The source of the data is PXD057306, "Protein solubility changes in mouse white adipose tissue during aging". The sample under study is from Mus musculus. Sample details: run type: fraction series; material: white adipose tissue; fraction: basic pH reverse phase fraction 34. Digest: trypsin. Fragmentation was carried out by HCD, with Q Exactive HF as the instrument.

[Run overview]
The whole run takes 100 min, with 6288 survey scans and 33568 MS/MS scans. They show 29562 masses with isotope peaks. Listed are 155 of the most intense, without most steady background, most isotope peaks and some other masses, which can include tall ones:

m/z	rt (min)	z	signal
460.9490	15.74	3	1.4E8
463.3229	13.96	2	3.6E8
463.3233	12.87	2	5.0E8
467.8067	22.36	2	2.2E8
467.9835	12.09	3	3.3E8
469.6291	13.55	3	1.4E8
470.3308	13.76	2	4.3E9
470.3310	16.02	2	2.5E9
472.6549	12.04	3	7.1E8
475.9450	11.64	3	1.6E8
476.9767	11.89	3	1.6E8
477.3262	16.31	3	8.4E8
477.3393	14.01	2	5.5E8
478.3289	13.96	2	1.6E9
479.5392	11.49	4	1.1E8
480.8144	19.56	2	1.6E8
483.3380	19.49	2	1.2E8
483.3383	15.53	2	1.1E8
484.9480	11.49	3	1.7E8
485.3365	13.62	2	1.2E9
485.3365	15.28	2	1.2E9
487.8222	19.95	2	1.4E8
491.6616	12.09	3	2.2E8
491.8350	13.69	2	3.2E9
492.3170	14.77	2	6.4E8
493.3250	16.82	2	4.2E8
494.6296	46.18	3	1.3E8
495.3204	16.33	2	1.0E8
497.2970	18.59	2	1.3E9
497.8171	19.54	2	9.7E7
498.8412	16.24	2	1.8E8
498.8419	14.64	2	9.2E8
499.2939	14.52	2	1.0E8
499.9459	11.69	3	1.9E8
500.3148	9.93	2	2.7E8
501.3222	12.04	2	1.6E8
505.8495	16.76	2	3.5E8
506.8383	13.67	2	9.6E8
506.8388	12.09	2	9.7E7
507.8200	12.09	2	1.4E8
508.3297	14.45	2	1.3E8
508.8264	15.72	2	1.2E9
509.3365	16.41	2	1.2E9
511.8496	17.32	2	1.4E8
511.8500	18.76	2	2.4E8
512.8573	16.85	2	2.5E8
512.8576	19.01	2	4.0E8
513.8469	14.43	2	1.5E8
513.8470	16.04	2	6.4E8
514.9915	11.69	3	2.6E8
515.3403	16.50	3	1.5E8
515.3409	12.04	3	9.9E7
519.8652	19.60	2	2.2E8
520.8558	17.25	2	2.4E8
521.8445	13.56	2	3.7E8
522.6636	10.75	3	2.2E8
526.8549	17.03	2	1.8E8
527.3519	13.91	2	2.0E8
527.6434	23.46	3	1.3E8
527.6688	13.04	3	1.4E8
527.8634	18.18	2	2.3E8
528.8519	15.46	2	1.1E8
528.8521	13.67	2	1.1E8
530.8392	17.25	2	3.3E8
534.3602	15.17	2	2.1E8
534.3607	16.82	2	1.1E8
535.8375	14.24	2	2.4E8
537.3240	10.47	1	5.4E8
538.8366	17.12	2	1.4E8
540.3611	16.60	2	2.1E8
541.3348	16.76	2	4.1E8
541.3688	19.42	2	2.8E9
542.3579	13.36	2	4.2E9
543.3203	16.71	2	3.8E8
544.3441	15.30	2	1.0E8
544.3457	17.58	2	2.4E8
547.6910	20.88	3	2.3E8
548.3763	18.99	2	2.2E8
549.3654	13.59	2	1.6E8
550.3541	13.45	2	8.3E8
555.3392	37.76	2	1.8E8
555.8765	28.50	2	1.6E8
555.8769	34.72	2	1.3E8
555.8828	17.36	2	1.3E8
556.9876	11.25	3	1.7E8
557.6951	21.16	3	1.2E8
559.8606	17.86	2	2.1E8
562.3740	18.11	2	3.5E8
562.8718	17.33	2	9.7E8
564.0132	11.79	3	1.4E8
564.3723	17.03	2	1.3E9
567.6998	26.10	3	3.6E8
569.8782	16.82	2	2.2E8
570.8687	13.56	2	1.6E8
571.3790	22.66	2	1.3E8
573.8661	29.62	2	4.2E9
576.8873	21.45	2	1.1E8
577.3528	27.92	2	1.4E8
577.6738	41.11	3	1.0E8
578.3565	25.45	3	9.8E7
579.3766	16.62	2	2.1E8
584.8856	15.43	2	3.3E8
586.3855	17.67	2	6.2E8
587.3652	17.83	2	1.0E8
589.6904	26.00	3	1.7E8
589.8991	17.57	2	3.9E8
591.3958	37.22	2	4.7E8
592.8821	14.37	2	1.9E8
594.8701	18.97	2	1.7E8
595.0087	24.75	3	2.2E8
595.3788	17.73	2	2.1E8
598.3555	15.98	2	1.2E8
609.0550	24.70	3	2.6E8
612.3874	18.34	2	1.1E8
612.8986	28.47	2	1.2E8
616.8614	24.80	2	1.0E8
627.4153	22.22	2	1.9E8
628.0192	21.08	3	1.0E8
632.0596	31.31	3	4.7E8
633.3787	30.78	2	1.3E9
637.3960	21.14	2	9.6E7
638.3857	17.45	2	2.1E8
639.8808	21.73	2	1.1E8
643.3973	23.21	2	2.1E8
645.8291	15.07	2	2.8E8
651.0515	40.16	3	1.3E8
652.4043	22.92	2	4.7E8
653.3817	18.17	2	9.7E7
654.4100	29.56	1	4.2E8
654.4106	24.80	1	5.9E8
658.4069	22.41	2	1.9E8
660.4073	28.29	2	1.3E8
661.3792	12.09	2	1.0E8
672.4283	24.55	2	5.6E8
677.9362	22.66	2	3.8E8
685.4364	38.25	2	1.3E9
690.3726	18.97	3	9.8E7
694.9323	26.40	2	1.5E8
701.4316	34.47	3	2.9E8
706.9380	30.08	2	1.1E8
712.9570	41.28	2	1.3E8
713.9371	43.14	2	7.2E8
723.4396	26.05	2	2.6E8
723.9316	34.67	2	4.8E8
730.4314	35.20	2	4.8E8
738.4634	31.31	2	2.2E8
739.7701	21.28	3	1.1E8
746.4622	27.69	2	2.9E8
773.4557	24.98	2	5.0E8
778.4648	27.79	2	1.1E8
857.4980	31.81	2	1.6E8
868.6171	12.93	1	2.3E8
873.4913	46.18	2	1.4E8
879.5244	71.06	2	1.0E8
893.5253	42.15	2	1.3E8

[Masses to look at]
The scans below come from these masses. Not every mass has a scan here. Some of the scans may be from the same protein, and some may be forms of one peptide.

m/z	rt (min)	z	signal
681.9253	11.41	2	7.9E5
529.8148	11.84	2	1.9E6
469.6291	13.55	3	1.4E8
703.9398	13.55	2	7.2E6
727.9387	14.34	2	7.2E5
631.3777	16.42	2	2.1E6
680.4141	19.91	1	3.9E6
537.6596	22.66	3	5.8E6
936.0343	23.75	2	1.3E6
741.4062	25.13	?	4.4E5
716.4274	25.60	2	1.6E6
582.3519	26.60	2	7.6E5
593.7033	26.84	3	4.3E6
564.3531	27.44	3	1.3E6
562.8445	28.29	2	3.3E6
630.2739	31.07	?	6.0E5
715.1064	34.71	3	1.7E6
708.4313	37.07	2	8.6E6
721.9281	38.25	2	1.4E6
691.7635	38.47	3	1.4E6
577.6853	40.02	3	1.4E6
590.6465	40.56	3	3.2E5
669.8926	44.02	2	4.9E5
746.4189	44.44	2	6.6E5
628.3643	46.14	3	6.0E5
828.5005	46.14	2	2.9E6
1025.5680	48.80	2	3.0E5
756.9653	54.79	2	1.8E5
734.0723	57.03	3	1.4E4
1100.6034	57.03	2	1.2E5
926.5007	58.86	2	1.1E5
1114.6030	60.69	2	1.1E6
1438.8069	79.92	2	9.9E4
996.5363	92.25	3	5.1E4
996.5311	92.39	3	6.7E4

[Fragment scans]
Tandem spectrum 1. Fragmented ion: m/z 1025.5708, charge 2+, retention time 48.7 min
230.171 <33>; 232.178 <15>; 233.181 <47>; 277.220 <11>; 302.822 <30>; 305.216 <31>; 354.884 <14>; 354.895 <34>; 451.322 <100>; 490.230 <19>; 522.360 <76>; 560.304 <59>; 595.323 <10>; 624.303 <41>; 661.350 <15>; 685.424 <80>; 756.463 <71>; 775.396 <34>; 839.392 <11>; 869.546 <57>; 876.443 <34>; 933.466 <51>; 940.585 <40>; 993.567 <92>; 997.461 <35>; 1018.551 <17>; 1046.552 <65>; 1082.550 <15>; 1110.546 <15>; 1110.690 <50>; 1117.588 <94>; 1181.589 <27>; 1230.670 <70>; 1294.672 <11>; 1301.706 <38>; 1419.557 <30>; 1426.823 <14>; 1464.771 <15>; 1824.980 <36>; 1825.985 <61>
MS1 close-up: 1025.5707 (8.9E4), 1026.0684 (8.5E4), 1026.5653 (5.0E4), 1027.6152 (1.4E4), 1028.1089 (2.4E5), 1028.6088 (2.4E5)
Candidates: {"(+304.21)-M(+15.99)GDTNTGLALAYAK(+304.21)": 0.99}
Explained peaks:
305.216	cleaved tag
451.322	y1
522.360	y2
560.304	b3-CH4SO
624.303	b3
661.350	b4-CH4SO
685.424	y3
756.463	y4
775.396	b5-CH4SO
839.392	b5
869.546	y5
876.443	b6-CH4SO
933.466	b7-CH4SO
940.585	y6
993.567	precursor-CH4SO++
997.461	b7
1046.552	b8-CH4SO
1082.550	a8
1110.546	b8
1110.690	y8
1117.588	b9-CH4SO
1181.589	b9
1230.670	b10-CH4SO
1294.672	b10
1301.706	b11-CH4SO
1426.823	y11
1464.771	b12-CH4SO

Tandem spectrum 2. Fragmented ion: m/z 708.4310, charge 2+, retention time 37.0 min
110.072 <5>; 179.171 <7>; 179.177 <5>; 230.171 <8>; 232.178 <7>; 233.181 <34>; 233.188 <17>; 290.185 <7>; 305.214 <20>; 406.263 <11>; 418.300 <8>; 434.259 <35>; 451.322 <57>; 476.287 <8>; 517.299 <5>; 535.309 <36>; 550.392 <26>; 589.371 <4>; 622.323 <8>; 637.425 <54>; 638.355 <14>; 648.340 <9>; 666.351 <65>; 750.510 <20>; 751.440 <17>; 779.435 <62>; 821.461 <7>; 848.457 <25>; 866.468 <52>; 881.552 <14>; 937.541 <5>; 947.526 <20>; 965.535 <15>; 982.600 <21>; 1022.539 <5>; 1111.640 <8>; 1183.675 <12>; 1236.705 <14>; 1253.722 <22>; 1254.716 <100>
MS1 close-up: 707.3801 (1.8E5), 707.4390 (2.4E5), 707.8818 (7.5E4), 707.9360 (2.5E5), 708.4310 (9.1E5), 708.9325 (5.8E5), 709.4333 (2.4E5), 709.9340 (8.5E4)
Candidates: {"(+304.21)-ETMLSVK(+304.21)": 0.99}
Explained peaks:
305.214	cleaved tag
406.263	a1
434.259	b1
451.322	y1
517.299	b2-H2O
535.309	b2
550.392	y2
637.425	y3
638.355	a3
648.340	b3-H2O
666.351	b3
750.510	y4
751.440	a4
779.435	b4
848.457	b5-H2O
866.468	b5
881.552	y5
937.541	a6
947.526	b6-H2O
965.535	b6
982.600	y6

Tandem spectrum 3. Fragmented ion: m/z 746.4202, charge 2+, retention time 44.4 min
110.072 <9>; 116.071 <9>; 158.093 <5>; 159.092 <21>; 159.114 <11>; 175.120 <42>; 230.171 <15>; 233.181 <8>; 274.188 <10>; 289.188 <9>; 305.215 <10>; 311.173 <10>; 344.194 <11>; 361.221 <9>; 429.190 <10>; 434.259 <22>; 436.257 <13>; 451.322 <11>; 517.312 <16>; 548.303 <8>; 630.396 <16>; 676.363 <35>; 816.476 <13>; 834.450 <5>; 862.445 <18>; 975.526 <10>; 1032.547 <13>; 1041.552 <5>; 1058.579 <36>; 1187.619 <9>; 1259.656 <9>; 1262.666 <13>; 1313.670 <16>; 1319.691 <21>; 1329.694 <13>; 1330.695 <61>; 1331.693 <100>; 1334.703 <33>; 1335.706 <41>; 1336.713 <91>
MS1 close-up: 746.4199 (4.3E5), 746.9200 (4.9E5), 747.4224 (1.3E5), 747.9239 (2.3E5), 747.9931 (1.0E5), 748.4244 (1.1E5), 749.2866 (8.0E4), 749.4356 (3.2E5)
Candidates: {"(+304.21)-ENQWLGVSVR": 0.99}
Explained peaks:
158.093	y1-NH3
159.092	immonium W
175.120	y1
274.188	y2
305.215	cleaved tag
344.194	y3-NH3
361.221	y3
429.190	internal NQW
434.259	b1
517.312	y5
548.303	b2
630.396	y6
676.363	b3
816.476	y7
834.450	a4
862.445	b4
975.526	b5
1032.547	b6
1041.552	y9-NH3
1058.579	y9

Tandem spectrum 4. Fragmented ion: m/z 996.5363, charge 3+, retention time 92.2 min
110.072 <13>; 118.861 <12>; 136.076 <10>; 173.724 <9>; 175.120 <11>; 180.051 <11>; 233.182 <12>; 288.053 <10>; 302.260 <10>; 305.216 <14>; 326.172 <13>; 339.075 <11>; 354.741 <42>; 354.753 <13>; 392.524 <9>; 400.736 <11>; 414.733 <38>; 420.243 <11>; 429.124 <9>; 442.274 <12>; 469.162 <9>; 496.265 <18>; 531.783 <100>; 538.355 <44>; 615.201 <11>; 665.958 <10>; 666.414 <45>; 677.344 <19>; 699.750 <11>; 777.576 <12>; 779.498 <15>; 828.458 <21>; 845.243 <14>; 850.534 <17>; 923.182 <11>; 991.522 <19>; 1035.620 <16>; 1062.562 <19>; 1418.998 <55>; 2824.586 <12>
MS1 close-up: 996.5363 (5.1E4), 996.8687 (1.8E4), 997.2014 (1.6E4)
Candidates: {"(+304.21)-HVDTAYAYQVEEEIGQAIQSK(+304.21)": 0.99}
Explained peaks:
110.072	immonium H
136.076	immonium Y
305.216	cleaved tag
414.733	b5++
442.274	b1
496.265	b6++
531.783	b7++
538.355	y2
666.414	y3
677.344	b9++
779.498	y4
828.458	b5
850.534	y5
991.522	b6
1035.620	y7
1062.562	b7

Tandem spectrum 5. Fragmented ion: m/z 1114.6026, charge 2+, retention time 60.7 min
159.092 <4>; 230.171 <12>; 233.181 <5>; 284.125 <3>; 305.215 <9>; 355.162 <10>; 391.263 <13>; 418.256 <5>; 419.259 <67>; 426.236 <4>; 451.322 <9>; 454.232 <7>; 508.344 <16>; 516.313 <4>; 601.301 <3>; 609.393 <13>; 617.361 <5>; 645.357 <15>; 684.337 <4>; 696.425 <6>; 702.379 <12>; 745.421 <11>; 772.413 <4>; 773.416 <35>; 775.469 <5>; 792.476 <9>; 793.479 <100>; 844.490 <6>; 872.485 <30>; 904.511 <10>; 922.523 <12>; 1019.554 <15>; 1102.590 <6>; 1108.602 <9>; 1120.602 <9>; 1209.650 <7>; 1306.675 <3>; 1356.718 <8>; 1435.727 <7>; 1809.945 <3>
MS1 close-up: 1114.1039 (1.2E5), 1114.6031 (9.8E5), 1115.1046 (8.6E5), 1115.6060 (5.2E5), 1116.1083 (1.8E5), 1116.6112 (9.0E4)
Candidates: {"(+304.21)-NPEGAVFTWEPSTGK(+304.21)": 0.99}
Explained peaks:
159.092	immonium W
284.125	internal PEG
305.215	cleaved tag
355.162	internal PEGA
391.263	a1
419.259	b1
451.322	y1
454.232	internal PEGAV
508.344	y2
516.313	b2
601.301	internal PEGAVF
609.393	y3
617.361	a3
645.357	b3
696.425	y4
702.379	b4
745.421	a5
773.416	b5
775.469	y5-H2O
793.479	y5
844.490	a6
872.485	b6
904.511	y6-H2O
922.523	y6
1019.554	b7
1102.590	b8-H2O
1108.602	y7
1120.602	b8
1209.650	y8
1306.675	b9
1356.718	y9
1435.727	b10
1809.945	y14

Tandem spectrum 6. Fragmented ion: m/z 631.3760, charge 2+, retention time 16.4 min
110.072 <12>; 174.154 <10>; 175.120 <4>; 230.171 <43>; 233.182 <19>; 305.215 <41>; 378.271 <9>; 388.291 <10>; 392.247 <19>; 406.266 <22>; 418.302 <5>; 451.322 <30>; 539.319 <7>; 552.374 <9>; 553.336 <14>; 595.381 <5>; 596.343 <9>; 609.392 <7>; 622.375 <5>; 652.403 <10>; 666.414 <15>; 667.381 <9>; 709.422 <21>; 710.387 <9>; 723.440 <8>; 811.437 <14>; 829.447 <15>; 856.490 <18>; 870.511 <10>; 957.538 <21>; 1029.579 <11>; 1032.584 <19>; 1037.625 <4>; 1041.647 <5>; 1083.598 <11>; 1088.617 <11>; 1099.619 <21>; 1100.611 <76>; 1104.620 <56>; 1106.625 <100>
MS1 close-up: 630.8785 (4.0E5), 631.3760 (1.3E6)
Candidates: {"(+304.21)-GFSGGTK(+304.21)": 0.90}
Explained peaks:
305.215	cleaved tag
451.322	y1
552.374	y2
596.343	b3
609.392	y3
622.375	precursor-H2O++
666.414	y4
710.387	b5
811.437	b6

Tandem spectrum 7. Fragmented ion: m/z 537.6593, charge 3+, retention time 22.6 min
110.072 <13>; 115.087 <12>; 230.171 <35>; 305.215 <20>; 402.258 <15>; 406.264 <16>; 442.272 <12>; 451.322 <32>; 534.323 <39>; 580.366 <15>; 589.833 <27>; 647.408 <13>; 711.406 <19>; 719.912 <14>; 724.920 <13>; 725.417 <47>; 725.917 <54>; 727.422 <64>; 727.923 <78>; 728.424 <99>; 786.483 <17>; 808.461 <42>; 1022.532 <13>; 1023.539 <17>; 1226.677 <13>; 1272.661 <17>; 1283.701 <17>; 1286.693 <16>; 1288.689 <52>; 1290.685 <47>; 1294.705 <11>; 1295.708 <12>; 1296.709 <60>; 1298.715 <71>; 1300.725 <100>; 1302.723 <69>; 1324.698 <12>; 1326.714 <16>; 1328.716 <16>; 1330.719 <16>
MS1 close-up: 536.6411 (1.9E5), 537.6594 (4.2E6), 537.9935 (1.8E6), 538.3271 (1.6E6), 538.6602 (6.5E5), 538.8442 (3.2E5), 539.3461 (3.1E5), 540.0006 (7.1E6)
Candidates: {"(+304.21)-TAGLRPMEK(+304.21)": 0.99}
Explained peaks:
305.215	cleaved tag
402.258	b5++
406.264	b1
442.272	b6-NH3++
451.322	y1
534.323	b3
580.366	y2
647.408	b4
711.406	y3
786.483	b5-NH3
808.461	y4

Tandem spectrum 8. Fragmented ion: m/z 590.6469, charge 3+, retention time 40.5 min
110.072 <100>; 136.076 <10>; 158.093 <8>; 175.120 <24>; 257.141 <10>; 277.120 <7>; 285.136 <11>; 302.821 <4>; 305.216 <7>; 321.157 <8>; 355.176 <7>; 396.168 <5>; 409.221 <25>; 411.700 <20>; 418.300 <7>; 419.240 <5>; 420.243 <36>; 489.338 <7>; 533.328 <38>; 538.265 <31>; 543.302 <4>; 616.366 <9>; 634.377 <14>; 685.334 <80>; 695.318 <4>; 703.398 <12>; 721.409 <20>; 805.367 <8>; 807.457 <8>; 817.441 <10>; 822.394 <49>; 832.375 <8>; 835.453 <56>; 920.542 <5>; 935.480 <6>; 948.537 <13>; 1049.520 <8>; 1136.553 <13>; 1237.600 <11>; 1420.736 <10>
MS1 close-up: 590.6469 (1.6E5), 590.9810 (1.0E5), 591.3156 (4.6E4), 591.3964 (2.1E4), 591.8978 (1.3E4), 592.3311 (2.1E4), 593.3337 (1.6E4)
Candidates: {"(+304.21)-DITSNIHFEAYR": 0.99}
Explained peaks:
110.072	immonium H
136.076	immonium Y
158.093	y1-NH3
175.120	y1
257.141	internal HF-CO
277.120	internal FE
285.136	internal HF
305.216	cleaved tag
321.157	y2-NH3
409.221	y3
411.700	y6++
420.243	b1
533.328	b2
538.265	y4
543.302	b7++
616.366	b3-H2O
634.377	b3
685.334	y5
703.398	b4-H2O
721.409	b4
805.367	y6-NH3
807.457	a5
817.441	b5-H2O
822.394	y6
835.453	b5
920.542	a6
935.480	y7
948.537	b6
1049.520	y8
1136.553	y9
1237.600	y10

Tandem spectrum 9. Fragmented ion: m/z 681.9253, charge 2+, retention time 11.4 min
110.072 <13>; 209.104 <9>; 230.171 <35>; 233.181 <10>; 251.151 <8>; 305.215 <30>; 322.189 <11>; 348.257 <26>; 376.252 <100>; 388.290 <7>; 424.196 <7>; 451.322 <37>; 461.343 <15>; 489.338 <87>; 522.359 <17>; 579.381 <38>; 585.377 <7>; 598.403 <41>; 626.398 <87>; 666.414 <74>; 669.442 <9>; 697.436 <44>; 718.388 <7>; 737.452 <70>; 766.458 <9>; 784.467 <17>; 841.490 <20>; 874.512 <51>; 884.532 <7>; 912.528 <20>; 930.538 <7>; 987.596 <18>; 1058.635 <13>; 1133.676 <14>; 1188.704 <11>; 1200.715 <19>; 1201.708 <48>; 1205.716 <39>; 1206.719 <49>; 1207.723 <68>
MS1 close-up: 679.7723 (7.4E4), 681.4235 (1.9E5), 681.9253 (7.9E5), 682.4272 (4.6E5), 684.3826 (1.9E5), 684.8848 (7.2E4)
Candidates: {"(+304.21)-ALHASGAK(+304.21)": 0.99}
Explained peaks:
110.072	immonium H
209.104	internal HA
251.151	internal LH
305.215	cleaved tag
322.189	internal LHA
348.257	a1
376.252	b1
451.322	y1
461.343	a2
489.338	b2
522.359	y2
579.381	y3
598.403	a3
626.398	b3
666.414	y4
669.442	a4
697.436	b4
737.452	y5
766.458	b5-H2O
784.467	b5
841.490	b6
874.512	y6
884.532	a7
912.528	b7
987.596	y7

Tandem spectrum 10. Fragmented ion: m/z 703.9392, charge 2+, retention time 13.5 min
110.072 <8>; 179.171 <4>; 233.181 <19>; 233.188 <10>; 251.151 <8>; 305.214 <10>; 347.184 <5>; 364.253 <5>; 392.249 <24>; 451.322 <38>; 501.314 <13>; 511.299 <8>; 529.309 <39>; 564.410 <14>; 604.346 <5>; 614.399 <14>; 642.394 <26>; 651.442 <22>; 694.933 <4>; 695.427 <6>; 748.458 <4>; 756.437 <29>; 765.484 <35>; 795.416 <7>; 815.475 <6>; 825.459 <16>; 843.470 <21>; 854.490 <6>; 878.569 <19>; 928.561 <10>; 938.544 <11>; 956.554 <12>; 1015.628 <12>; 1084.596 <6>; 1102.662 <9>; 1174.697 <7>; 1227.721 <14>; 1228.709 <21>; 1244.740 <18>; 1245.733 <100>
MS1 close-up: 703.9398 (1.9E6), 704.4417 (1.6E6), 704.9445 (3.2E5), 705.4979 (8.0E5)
Candidates: {"(+304.21)-SHLNSIK(+304.21)": 0.99}
Explained peaks:
110.072	immonium H
251.151	internal HL
305.214	cleaved tag
364.253	a1
392.249	b1
451.322	y1
501.314	a2
511.299	b2-H2O
529.309	b2
564.410	y2
614.399	a3
642.394	b3
651.442	y3
694.933	precursor-H2O++
695.427	precursor-NH3++
748.458	y4-NH3
756.437	b4
765.484	y4
815.475	a5
825.459	b5-H2O
843.470	b5
878.569	y5
928.561	a6
938.544	b6-H2O
956.554	b6
1015.628	y6

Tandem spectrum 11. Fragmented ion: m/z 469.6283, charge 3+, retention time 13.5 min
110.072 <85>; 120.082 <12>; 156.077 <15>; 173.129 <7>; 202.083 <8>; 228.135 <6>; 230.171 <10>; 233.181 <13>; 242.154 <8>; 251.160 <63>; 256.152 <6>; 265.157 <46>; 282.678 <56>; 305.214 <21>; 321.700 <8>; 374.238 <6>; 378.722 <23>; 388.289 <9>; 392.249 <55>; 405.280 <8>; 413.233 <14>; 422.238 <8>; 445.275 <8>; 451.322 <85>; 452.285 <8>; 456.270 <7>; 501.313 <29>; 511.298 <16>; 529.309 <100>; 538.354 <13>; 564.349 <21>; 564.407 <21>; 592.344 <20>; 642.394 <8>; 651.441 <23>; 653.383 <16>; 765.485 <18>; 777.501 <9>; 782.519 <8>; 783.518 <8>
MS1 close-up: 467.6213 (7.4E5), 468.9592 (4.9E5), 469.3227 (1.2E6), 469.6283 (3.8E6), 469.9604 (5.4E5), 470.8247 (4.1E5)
The same neutral mass as scan 10, in a different charge state and at about the same time. Recurring here: scan 10's b1, b2, b3, y1, y2, y3 and y4.
Candidates: {"(+304.21)-SHLNSIK(+304.21)": 0.99}
Explained peaks:
110.072	immonium H
202.083	internal NS
228.135	internal LN
256.152	b2-H2O++
265.157	b2++
305.214	cleaved tag
321.700	b3++
374.238	y4-H2O++
378.722	b4++
392.249	b1
413.233	b5-H2O++
422.238	b5++
451.322	y1
501.313	a2
511.298	b2-H2O
529.309	b2
564.407	y2
642.394	b3
651.441	y3
765.485	y4

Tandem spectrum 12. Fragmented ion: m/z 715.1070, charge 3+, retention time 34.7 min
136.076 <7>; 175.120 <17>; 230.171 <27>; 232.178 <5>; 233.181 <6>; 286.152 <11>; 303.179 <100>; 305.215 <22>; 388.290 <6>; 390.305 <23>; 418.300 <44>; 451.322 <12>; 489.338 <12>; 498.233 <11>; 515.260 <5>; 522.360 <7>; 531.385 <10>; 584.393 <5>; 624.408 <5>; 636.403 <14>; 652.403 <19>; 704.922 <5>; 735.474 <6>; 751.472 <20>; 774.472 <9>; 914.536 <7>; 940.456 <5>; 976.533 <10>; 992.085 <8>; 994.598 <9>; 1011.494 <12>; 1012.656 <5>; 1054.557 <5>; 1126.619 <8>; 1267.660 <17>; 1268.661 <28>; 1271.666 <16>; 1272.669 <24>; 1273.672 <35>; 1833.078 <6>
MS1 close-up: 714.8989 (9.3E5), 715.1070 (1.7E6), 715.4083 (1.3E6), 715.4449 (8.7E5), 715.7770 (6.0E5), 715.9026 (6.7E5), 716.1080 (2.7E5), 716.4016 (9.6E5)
Candidates: {"(+304.21)-IIQDSDK(+304.21)VNAK(+304.21)": 0.99}
Explained peaks:
305.215	cleaved tag
390.305	a1
418.300	b1
451.322	y1
522.360	y2
531.385	b2
584.393	y5++
636.403	y3
704.922	b7++
735.474	y4
774.472	b4
976.533	b6

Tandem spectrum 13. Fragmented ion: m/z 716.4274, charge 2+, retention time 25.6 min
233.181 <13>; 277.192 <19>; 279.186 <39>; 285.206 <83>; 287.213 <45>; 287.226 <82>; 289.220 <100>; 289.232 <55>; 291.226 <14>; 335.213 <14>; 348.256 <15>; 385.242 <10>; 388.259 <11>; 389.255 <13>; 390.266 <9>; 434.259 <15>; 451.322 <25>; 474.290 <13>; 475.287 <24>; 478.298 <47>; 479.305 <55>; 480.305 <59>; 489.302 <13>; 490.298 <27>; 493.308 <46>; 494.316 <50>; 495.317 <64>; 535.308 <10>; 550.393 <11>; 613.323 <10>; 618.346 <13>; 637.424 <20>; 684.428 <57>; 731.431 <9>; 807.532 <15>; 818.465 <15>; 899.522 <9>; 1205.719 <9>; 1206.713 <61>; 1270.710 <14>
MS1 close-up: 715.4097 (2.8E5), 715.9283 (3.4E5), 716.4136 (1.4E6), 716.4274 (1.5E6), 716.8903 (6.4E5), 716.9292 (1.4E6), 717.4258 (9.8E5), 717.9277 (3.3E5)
Relative to scan 2, this peptide measures about 15.99 Da heavier. Shared peaks include scan 2's b1, b2, y1, y2 and y3.
Candidates: {"(+304.21)-ETM(+15.99)LSVK(+304.21)": 0.90}
Explained peaks:
434.259	b1
451.322	y1
535.308	b2
550.393	y2
618.346	b3-CH4SO
637.424	y3
684.428	precursor-CH4SO++
731.431	b4-CH4SO
818.465	b5-CH4SO

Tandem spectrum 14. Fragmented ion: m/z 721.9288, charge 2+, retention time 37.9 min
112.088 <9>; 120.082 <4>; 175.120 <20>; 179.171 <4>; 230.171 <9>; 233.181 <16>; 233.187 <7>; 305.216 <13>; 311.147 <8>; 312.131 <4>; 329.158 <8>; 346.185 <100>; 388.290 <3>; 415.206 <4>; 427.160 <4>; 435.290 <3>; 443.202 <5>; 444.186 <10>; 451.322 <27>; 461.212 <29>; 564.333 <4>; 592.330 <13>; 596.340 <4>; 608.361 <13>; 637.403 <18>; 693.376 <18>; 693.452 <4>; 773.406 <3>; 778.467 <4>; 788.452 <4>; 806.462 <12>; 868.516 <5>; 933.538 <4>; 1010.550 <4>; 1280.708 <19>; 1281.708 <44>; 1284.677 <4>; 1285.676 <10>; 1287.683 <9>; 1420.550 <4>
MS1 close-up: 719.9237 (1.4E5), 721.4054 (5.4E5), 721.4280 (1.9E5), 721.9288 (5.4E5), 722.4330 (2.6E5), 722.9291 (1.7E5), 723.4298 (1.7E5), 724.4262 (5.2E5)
Candidates: {"(+304.21)-SAETIWK(+304.21)": 0.90}
Explained peaks:
305.216	cleaved tag
435.290	a2
451.322	y1
564.333	a3
592.330	b3
637.403	y2
693.376	b4
778.467	a5
788.452	b5-H2O
806.462	b5

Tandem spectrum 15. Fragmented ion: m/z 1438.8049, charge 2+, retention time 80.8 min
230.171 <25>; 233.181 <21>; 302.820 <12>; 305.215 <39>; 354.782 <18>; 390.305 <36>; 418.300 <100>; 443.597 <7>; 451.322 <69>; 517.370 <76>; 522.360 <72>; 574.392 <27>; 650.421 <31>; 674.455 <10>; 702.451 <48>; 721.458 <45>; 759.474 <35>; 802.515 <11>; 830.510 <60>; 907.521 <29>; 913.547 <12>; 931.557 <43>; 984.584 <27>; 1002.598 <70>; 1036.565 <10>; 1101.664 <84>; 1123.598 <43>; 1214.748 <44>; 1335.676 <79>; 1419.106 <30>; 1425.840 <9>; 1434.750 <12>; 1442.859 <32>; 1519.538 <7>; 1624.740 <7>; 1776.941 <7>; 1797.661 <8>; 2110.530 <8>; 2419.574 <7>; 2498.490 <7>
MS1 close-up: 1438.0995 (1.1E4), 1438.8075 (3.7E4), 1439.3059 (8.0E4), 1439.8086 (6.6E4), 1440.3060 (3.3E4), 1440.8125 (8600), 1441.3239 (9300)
Candidates: {"(+304.21)-LVGQGATAVLLDVPDSEGEAQAK(+304.21)": 0.99}
Explained peaks:
305.215	cleaved tag
390.305	a1
418.300	b1
451.322	y1
517.370	b2
522.360	y2
574.392	b3
650.421	y3
674.455	a4
702.451	b4
721.458	y4
759.474	b5
802.515	a6
830.510	b6
907.521	y6
913.547	b7-H2O
931.557	b7
984.584	b8-H2O
1002.598	b8
1036.565	y7
1101.664	b9
1123.598	y8
1214.748	b10
1335.676	y10
1425.840	b12-NH3
1434.750	y11
1442.859	b12

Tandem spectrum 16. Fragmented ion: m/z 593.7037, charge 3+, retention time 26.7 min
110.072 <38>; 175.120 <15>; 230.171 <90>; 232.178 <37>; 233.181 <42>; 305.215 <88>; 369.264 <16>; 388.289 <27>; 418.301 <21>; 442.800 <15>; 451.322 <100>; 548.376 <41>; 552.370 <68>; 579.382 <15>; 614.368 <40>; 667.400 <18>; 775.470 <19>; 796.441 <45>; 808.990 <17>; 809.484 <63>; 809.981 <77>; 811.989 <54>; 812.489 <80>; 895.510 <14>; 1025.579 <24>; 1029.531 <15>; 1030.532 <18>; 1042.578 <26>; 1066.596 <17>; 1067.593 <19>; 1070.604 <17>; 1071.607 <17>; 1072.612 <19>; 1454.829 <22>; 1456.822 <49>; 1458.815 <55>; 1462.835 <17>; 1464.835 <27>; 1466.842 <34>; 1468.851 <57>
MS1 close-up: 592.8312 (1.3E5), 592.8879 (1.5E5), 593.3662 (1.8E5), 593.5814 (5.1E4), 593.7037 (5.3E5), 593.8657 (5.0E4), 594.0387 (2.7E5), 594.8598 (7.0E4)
Candidates: {"(+304.21)-K(+304.21)FVEDTK(+304.21)": 0.99}
Explained peaks:
305.215	cleaved tag
369.264	b1++
442.800	b2++
451.322	y1
552.370	y2
614.368	b5++
667.400	y3
796.441	y4
895.510	y5
1042.578	y6

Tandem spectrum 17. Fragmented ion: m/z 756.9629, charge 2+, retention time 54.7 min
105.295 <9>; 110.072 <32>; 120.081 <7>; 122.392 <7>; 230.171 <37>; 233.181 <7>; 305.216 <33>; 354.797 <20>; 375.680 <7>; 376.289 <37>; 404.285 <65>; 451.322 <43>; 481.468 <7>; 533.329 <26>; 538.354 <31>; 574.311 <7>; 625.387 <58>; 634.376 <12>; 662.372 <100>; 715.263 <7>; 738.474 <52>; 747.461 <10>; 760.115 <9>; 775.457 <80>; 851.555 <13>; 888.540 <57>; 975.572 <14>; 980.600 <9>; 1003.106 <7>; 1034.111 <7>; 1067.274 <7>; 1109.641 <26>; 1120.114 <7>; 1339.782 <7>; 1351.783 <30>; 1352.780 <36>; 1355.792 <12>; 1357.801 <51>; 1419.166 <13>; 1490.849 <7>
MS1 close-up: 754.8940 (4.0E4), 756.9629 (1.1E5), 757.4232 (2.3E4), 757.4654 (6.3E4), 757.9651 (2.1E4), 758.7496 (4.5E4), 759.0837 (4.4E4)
Candidates: {"(+304.21)-VEEILSSK(+304.21)": 0.99}
Explained peaks:
305.216	cleaved tag
376.289	a1
404.285	b1
451.322	y1
533.329	b2
538.354	y2
625.387	y3
634.376	a3
662.372	b3
738.474	y4
747.461	a4
775.457	b4
851.555	y5
888.540	b5
975.572	b6
980.600	y6
1109.641	y7

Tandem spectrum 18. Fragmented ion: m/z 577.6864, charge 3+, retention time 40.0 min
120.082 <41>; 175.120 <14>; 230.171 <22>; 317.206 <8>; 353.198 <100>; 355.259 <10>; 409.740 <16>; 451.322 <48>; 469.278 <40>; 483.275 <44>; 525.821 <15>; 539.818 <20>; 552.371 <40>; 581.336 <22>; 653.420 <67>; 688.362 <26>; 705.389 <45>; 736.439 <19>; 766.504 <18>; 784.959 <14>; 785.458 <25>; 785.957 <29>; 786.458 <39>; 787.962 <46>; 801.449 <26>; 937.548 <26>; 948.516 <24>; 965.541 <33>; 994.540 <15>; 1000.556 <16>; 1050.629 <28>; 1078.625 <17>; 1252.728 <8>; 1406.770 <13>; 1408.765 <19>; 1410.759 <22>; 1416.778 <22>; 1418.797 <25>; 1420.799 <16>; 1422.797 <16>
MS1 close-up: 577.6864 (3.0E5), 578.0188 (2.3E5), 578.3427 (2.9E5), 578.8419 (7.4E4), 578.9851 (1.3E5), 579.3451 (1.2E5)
Candidates: {"(+304.21)-REDLFITTK(+304.21)": 0.85, "(+304.21)-REDIFLTTK(+304.21)": 0.15}
Explained peaks, assuming the first:
120.082	immonium F
353.198	b3++
409.740	b4++
451.322	y1
483.275	b5++
539.818	b6++
552.371	y2
581.336	b7-H2O++
653.420	y3
688.362	b3-NH3
705.389	b3
766.504	y4
801.449	b4-NH3
937.548	a5
948.516	b5-NH3
965.541	b5
1050.629	a6
1078.625	b6
1252.728	y8-H2O

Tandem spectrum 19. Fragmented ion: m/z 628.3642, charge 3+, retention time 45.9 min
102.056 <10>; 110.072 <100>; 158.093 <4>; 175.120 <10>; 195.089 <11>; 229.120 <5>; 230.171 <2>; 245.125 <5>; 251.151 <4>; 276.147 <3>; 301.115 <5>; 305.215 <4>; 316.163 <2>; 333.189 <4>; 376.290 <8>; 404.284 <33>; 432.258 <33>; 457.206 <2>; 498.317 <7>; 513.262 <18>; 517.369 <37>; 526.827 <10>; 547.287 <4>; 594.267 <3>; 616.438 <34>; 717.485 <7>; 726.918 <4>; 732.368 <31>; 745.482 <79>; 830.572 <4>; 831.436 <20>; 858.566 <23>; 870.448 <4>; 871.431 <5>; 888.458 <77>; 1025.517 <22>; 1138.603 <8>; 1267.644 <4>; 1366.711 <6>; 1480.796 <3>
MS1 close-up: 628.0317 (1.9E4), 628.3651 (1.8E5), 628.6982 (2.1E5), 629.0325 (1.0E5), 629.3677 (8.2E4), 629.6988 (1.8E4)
Candidates: {"(+304.21)-VIVEIHGVGQDVASR": 0.99}
Explained peaks:
102.056	immonium E
110.072	immonium H
158.093	y1-NH3
175.120	y1
195.089	internal HG
229.120	internal VE
245.125	y2-NH3
251.151	internal IH
301.115	internal GQD
305.215	cleaved tag
316.163	y3-NH3
333.189	y3
376.290	a1
404.284	b1
432.258	y4
498.317	b6++
513.262	y10++
517.369	b2
526.827	b7++
547.287	y5
616.438	b3
717.485	a4
732.368	y7
745.482	b4
830.572	a5
831.436	y8
858.566	b5
870.448	y9-H2O
871.431	y9-NH3
888.458	y9
1025.517	y10
1138.603	y11
1267.644	y12
1366.711	y13

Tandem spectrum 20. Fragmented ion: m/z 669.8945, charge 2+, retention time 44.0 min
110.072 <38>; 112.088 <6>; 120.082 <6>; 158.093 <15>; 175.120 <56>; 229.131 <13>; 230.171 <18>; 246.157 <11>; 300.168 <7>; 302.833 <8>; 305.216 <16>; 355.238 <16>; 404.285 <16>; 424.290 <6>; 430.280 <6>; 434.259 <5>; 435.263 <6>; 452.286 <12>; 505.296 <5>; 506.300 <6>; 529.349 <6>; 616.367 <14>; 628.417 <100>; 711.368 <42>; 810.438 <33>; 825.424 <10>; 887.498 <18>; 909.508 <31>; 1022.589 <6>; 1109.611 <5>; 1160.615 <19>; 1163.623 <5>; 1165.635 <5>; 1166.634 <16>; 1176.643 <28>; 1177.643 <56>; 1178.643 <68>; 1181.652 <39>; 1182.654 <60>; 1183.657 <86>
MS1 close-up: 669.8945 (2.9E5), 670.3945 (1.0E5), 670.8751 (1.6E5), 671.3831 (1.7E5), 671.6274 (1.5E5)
Candidates: {"(+304.21)-FSGDVVLAAR": 0.99}
Explained peaks:
112.088	immonium R-NH3
120.082	immonium F
158.093	y1-NH3
175.120	y1
229.131	y2-NH3
246.157	y2
300.168	y3-NH3
305.216	cleaved tag
355.238	internal VLAA
424.290	a1
430.280	y4
452.286	b1
529.349	y5
628.417	y6
711.368	b4
810.438	b5
887.498	y9
909.508	b6
1022.589	b7

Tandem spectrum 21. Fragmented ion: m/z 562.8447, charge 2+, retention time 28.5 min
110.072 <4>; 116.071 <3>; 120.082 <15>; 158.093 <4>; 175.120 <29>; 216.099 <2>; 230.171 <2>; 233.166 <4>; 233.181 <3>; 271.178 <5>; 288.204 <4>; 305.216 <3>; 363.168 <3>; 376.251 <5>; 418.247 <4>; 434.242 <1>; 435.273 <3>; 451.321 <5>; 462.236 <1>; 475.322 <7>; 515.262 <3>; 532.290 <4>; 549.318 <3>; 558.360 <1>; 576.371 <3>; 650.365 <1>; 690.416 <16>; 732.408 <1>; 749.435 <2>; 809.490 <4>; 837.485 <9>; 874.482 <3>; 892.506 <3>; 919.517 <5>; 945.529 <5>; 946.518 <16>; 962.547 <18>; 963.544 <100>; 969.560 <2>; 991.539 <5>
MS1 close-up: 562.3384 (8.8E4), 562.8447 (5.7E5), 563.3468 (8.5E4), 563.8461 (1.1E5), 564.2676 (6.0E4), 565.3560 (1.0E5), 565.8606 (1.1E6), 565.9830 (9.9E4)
Candidates: {"(+304.21)-AVTNFIR": 0.99}
Explained peaks:
120.082	immonium F
158.093	y1-NH3
175.120	y1
271.178	y2-NH3
288.204	y2
305.216	cleaved tag
363.168	internal TNF
376.251	b1
418.247	y3-NH3
435.273	y3
462.236	internal VTNF
475.322	b2
532.290	y4-NH3
549.318	y4
558.360	b3-H2O
576.371	b3
650.365	y5
690.416	b4
732.408	y6-NH3
749.435	y6
809.490	a5
837.485	b5

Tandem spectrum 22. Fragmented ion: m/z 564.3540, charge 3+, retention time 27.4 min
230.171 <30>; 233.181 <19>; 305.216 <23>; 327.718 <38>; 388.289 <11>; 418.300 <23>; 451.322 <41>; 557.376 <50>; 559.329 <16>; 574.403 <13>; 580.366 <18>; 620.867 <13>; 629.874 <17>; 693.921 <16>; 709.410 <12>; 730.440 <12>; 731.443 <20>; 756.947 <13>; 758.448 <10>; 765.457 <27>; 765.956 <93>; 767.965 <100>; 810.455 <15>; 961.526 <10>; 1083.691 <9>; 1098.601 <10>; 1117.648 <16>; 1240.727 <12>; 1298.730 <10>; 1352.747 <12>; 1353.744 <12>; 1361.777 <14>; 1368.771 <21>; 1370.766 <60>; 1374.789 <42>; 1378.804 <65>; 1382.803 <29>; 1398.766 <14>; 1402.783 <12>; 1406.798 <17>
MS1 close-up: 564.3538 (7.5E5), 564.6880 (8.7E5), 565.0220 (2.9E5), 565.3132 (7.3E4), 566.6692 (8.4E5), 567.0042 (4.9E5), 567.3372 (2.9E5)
Candidates: {"(+304.21)-IRPPLTEEK(+304.21)": 0.99}
Explained peaks:
305.216	cleaved tag
327.718	b3-NH3++
418.300	b1
451.322	y1
557.376	b2-NH3
559.329	y7++
574.403	b2
580.366	y2
620.867	b8++
709.410	y3
810.455	y4
1117.648	y7
1240.727	b8

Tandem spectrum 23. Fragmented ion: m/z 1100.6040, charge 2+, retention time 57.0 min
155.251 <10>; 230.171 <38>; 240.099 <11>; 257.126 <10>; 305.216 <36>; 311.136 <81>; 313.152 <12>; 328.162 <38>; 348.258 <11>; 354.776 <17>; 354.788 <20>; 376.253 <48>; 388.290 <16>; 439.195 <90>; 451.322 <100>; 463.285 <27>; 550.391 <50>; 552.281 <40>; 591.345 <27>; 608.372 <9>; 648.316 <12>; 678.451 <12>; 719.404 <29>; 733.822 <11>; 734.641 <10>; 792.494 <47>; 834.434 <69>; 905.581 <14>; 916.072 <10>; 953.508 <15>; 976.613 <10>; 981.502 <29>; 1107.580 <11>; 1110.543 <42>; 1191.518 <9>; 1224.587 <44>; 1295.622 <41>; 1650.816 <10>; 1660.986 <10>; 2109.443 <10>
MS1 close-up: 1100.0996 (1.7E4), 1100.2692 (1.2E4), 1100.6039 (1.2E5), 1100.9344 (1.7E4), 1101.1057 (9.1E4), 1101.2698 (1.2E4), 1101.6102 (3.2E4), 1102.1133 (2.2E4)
Candidates: {"(+304.21)-ASQQDFENALNQVK(+304.21)": 0.99}
Explained peaks:
257.126	internal QQ
305.216	cleaved tag
348.258	a1
376.253	b1
451.322	y1
463.285	b2
550.391	y2
591.345	b3
678.451	y3
719.404	b4
792.494	y4
834.434	b5
905.581	y5
953.508	a6
976.613	y6
981.502	b6
1110.543	b7
1224.587	b8
1295.622	b9
1650.816	b12

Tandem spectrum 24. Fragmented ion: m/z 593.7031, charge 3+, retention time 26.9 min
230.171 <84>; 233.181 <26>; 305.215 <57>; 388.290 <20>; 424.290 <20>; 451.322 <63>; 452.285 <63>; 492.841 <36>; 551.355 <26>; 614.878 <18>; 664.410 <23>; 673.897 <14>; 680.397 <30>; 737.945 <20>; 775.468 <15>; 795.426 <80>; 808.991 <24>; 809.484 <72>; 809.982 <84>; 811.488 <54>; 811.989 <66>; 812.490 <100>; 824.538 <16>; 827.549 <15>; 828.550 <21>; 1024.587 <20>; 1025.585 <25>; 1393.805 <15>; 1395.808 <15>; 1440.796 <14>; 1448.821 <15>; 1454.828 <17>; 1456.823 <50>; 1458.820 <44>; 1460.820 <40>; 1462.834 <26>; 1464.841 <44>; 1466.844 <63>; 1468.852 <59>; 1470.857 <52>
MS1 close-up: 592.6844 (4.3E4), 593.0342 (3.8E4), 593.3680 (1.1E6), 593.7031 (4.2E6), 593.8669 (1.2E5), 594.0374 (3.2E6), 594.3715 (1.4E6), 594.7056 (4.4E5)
Candidates: {"(+304.21)-FVEDTK(+304.21)K(+304.21)": 0.99}
Explained peaks:
305.215	cleaved tag
424.290	a1
451.322	y1
452.285	b1
492.841	y3++
551.355	b2
614.878	y5++
664.410	y6++
680.397	b3
795.426	b4

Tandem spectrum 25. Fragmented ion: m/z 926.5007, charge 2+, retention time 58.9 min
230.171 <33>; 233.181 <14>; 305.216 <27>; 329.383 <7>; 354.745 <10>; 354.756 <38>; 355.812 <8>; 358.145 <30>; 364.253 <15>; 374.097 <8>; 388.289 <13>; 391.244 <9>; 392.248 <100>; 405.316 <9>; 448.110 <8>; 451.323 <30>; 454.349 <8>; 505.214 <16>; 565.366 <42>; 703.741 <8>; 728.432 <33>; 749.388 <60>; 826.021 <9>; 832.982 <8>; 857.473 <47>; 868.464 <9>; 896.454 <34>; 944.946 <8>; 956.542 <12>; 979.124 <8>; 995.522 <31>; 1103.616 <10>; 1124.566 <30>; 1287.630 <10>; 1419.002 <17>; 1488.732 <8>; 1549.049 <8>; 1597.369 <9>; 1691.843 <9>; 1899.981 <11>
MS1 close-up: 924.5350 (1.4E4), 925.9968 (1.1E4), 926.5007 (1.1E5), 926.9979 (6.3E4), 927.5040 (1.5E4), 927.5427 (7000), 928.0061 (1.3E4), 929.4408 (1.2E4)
Candidates: {"(+304.21)-SPMEFVEYNK(+304.21)": 0.99}
Explained peaks:
305.216	cleaved tag
358.145	internal PME
364.253	a1
392.248	b1
451.323	y1
505.214	internal PMEF
565.366	y2
728.432	y3
749.388	b4
857.473	y4
868.464	a5
896.454	b5
956.542	y5
995.522	b6
1103.616	y6
1124.566	b7
1287.630	b8

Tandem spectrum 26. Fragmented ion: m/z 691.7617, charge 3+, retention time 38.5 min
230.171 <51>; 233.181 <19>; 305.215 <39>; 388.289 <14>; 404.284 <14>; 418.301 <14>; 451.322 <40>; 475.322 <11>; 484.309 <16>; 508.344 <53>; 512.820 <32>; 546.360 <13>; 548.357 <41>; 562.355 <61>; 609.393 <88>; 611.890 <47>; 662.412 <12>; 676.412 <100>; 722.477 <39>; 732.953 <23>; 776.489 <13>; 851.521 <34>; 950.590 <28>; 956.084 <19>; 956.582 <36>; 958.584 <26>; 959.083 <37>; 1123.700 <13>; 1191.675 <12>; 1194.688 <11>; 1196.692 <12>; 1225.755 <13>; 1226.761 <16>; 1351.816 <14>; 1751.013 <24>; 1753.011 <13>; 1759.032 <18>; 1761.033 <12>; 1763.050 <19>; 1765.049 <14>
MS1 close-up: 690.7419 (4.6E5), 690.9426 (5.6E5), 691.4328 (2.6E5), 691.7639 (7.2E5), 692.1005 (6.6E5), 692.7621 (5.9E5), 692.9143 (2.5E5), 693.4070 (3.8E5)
Candidates: {"(+304.21)-TK(+304.21)EGVVEITGK(+304.21)": 0.90}
Explained peaks:
305.215	cleaved tag
451.322	y1
484.309	b3++
508.344	y2
512.820	b4++
562.355	b5++
609.393	y3
611.890	b6++
676.412	b7++
722.477	y4
732.953	b8++
851.521	y5
950.590	y6
1123.700	b5
1351.816	b7

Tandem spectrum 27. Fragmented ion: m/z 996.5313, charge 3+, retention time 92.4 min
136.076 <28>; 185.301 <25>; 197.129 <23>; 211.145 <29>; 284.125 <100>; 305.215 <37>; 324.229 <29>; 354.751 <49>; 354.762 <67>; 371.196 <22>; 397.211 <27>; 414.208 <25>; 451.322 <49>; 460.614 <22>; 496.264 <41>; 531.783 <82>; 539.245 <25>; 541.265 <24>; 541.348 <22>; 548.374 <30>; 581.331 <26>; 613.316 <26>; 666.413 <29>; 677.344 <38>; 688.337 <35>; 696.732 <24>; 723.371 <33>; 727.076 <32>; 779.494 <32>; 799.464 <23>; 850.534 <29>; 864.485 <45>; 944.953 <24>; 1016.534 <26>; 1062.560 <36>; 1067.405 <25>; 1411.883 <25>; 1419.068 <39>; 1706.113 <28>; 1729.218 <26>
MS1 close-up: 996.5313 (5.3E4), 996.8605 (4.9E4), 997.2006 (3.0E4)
The same precursor as scan 4 and at about the same time. Recurring here: that scan's b6++, b7, b7++, b9++, y3, y4 and y5.
Candidates: {"(+304.21)-HVDTAYAYQVEEEIGQAIQSK(+304.21)": 0.90}
Explained peaks:
136.076	immonium Y
305.215	cleaved tag
451.322	y1
496.264	b6++
531.783	b7++
541.348	b2
613.316	b8++
666.413	y3
677.344	b9++
779.494	y4
850.534	y5
1062.560	b7

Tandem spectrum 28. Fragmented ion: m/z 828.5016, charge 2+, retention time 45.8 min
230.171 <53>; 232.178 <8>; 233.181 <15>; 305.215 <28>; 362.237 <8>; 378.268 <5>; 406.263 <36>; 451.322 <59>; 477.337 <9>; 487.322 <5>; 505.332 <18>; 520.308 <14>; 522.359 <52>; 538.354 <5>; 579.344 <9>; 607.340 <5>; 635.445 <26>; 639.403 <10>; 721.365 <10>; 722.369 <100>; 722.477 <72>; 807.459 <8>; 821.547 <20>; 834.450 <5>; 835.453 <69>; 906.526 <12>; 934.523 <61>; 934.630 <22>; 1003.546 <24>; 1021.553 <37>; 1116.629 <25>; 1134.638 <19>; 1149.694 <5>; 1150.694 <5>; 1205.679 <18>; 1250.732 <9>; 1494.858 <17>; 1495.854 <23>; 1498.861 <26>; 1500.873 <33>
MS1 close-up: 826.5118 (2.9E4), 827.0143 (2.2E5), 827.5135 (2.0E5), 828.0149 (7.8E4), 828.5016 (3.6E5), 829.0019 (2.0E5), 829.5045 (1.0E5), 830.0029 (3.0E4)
Candidates: {"(+304.21)-TNSDLVSLAK(+304.21)": 0.99}
Explained peaks:
305.215	cleaved tag
378.268	a1
406.263	b1
451.322	y1
505.332	y2-NH3
520.308	b2
522.359	y2
579.344	a3
607.340	b3
635.445	y3
722.369	b4
722.477	y4
807.459	a5
821.547	y5
835.453	b5
906.526	a6
934.523	b6
934.630	y6
1003.546	b7-H2O
1021.553	b7
1116.629	b8-H2O
1134.638	b8
1205.679	b9
1250.732	y9

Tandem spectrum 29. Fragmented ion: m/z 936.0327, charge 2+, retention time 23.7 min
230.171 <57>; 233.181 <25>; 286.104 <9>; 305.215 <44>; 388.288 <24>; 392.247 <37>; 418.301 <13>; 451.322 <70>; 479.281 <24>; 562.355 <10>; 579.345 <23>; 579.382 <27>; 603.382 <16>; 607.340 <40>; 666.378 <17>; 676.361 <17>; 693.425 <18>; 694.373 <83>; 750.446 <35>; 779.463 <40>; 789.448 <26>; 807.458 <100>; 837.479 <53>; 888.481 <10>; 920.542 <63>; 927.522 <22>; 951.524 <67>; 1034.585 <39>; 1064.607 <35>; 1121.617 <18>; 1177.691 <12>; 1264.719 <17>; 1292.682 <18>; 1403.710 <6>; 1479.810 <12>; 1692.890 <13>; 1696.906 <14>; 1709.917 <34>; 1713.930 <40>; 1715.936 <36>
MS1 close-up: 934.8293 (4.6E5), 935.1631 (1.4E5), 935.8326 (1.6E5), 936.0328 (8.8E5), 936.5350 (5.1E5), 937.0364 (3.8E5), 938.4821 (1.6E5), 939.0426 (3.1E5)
Candidates: {"(+304.21)-SSQSLLNSGNQK(+304.21)": 0.99}
Explained peaks:
305.215	cleaved tag
392.247	b1
451.322	y1
479.281	b2
562.355	y2-NH3
579.345	a3
579.382	y2
607.340	b3
666.378	a4
676.361	b4-H2O
693.425	y3
694.373	b4
750.446	y4
779.463	a5
789.448	b5-H2O
807.458	b5
837.479	y5
920.542	b6
927.522	precursor-NH3++
951.524	y6
1034.585	b7
1064.607	y7
1121.617	b8
1177.691	y8
1264.719	y9
1292.682	b10
1403.710	b11-NH3
1479.810	y11

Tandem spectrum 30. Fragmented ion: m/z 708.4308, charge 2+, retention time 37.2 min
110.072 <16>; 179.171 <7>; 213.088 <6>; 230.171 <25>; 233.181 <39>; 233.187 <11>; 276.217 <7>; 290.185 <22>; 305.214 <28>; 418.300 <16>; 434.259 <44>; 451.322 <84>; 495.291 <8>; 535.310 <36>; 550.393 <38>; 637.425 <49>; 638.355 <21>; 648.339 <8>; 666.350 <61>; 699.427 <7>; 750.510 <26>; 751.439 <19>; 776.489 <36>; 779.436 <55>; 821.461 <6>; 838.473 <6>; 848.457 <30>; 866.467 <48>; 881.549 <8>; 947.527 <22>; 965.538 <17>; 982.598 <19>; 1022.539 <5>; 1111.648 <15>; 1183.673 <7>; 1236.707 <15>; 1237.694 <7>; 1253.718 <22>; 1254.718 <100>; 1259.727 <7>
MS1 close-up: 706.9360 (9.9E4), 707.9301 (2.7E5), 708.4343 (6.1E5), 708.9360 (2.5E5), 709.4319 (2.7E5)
Same precursor as scan 2 and at about the same time. The peaks in common include scan 2's b5, b6, y1, y2, y3, y4, y5 and y6.
Candidates: {"(+304.21)-ETMLSVK(+304.21)": 0.99}
Explained peaks:
305.214	cleaved tag
434.259	b1
451.322	y1
535.310	b2
550.393	y2
637.425	y3
638.355	a3
648.339	b3-H2O
666.350	b3
699.427	precursor-H2O++
750.510	y4
751.439	a4
779.436	b4
838.473	a5
848.457	b5-H2O
866.467	b5
881.549	y5
947.527	b6-H2O
965.538	b6
982.598	y6

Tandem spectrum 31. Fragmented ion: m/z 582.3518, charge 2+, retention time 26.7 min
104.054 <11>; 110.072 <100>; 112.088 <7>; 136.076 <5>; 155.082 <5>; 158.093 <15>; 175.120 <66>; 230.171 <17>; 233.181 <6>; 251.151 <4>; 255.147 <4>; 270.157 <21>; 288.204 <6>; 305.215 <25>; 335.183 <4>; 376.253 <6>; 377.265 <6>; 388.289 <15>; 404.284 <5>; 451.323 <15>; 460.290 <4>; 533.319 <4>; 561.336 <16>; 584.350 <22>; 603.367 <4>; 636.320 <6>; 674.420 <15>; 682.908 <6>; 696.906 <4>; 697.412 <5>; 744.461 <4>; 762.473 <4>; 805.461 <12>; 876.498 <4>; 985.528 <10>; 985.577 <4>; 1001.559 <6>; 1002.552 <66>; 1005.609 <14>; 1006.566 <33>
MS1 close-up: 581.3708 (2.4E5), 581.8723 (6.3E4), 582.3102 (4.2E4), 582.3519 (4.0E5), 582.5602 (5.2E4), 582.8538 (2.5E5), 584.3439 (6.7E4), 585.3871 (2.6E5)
Candidates: {"(+304.21)-QQIMALR": 0.65}
Explained peaks:
104.054	immonium M
112.088	immonium R-NH3
158.093	y1-NH3
175.120	y1
288.204	y2
305.215	cleaved tag
561.336	b2
603.367	y5
674.420	b3
805.461	b4
876.498	b5

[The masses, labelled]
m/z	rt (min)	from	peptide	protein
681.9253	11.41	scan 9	(+304.21)-ALHASGAK(+304.21)	Cbr2
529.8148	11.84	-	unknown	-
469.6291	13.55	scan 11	(+304.21)-SHLNSIK(+304.21)	Cpa3
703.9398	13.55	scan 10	(+304.21)-SHLNSIK(+304.21)	Cpa3
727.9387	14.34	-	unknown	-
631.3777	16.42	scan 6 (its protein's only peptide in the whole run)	(+304.21)-GFSGGTK(+304.21)	Tfip11 (rests on one peptide)
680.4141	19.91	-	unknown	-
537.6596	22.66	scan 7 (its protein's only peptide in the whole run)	(+304.21)-TAGLRPMEK(+304.21)	Nmt1 (rests on one peptide)
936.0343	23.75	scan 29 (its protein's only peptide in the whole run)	(+304.21)-SSQSLLNSGNQK(+304.21)	Igkv8-28 (rests on one peptide)
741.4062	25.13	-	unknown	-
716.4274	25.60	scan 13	(+304.21)-ETM(+15.99)LSVK(+304.21)	Cpa3
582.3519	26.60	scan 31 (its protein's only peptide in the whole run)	(+304.21)-QQIMALR (uncertain)	Gpc6, if the peptide is right (rests on one peptide)
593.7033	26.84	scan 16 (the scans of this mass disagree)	(+304.21)-K(+304.21)FVEDTK(+304.21)	Cbr1 (or a close relative)
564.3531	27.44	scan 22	(+304.21)-IRPPLTEEK(+304.21)	Hk1
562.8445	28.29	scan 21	(+304.21)-AVTNFIR	Cpa3
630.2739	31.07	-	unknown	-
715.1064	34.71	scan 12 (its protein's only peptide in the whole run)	(+304.21)-IIQDSDK(+304.21)VNAK(+304.21)	Dock11 (rests on one peptide)
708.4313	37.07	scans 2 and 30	(+304.21)-ETMLSVK(+304.21)	Cpa3
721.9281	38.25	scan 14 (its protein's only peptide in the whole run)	(+304.21)-SAETIWK(+304.21)	Ldhal6b (rests on one peptide)
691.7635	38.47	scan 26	(+304.21)-TK(+304.21)EGVVEITGK(+304.21)	Hspb1
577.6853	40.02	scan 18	(+304.21)-REDLFITTK(+304.21)	Akr1c13
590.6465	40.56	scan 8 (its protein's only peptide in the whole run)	(+304.21)-DITSNIHFEAYR	Septin9 (rests on one peptide)
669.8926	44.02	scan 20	(+304.21)-FSGDVVLAAR	Cbr1
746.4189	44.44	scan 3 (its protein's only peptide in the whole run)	(+304.21)-ENQWLGVSVR	Itga7 (rests on one peptide)
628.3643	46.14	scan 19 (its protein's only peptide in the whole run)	(+304.21)-VIVEIHGVGQDVASR	Plcd1 (rests on one peptide)
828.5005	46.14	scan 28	(+304.21)-TNSDLVSLAK(+304.21)	Cbr2
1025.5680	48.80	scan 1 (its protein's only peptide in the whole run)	(+304.21)-M(+15.99)GDTNTGLALAYAK(+304.21)	Vwa1 (rests on one peptide)
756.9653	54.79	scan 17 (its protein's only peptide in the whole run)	(+304.21)-VEEILSSK(+304.21)	Far1 (rests on one peptide)
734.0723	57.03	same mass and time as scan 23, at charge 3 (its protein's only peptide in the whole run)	(+304.21)-ASQQDFENALNQVK(+304.21)	Eci2 (rests on one peptide)
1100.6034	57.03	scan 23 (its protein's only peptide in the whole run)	(+304.21)-ASQQDFENALNQVK(+304.21)	Eci2 (rests on one peptide)
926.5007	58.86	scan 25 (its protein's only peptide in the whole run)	(+304.21)-SPMEFVEYNK(+304.21)	Plcb3 (rests on one peptide)
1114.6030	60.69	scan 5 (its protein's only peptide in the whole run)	(+304.21)-NPEGAVFTWEPSTGK(+304.21)	Ig-like domain-containing protein (Q9DCD9) (rests on one peptide)
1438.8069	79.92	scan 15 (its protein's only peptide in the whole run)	(+304.21)-LVGQGATAVLLDVPDSEGEAQAK(+304.21)	Hsd17b10 (rests on one peptide)
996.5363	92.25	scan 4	(+304.21)-HVDTAYAYQVEEEIGQAIQSK(+304.21)	Akr1c13
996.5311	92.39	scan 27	(+304.21)-HVDTAYAYQVEEEIGQAIQSK(+304.21)	Akr1c13

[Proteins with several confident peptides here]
- Scans 2, 10, 11, 13, 21 and 30: 3 peptides of Mast cell carboxypeptidase A (Cpa3, P15089). These scans cover residues 285-298 and 400-406 of its 417 residues.
- Scans 4, 18 and 27: 2 peptides of Aldo-keto reductase family 1 member C13 (Akr1c13, Q8VC28). These scans cover residues 48-68 and 76-84 of its 323 residues.
- Scans 9 and 28: 2 peptides of Carbonyl reductase [NADPH] 2 (Cbr2, P08074). These scans cover residues 26-33 and 40-49 of its 244 residues.
- Scans 16, 20 and 24: 3 peptides of Carbonyl reductase [NADPH] 1 (Cbr1, P48758). These scans cover residues 29-38 and 174-181 of its 277 residues. 1 of the peptides could also come from a close relative.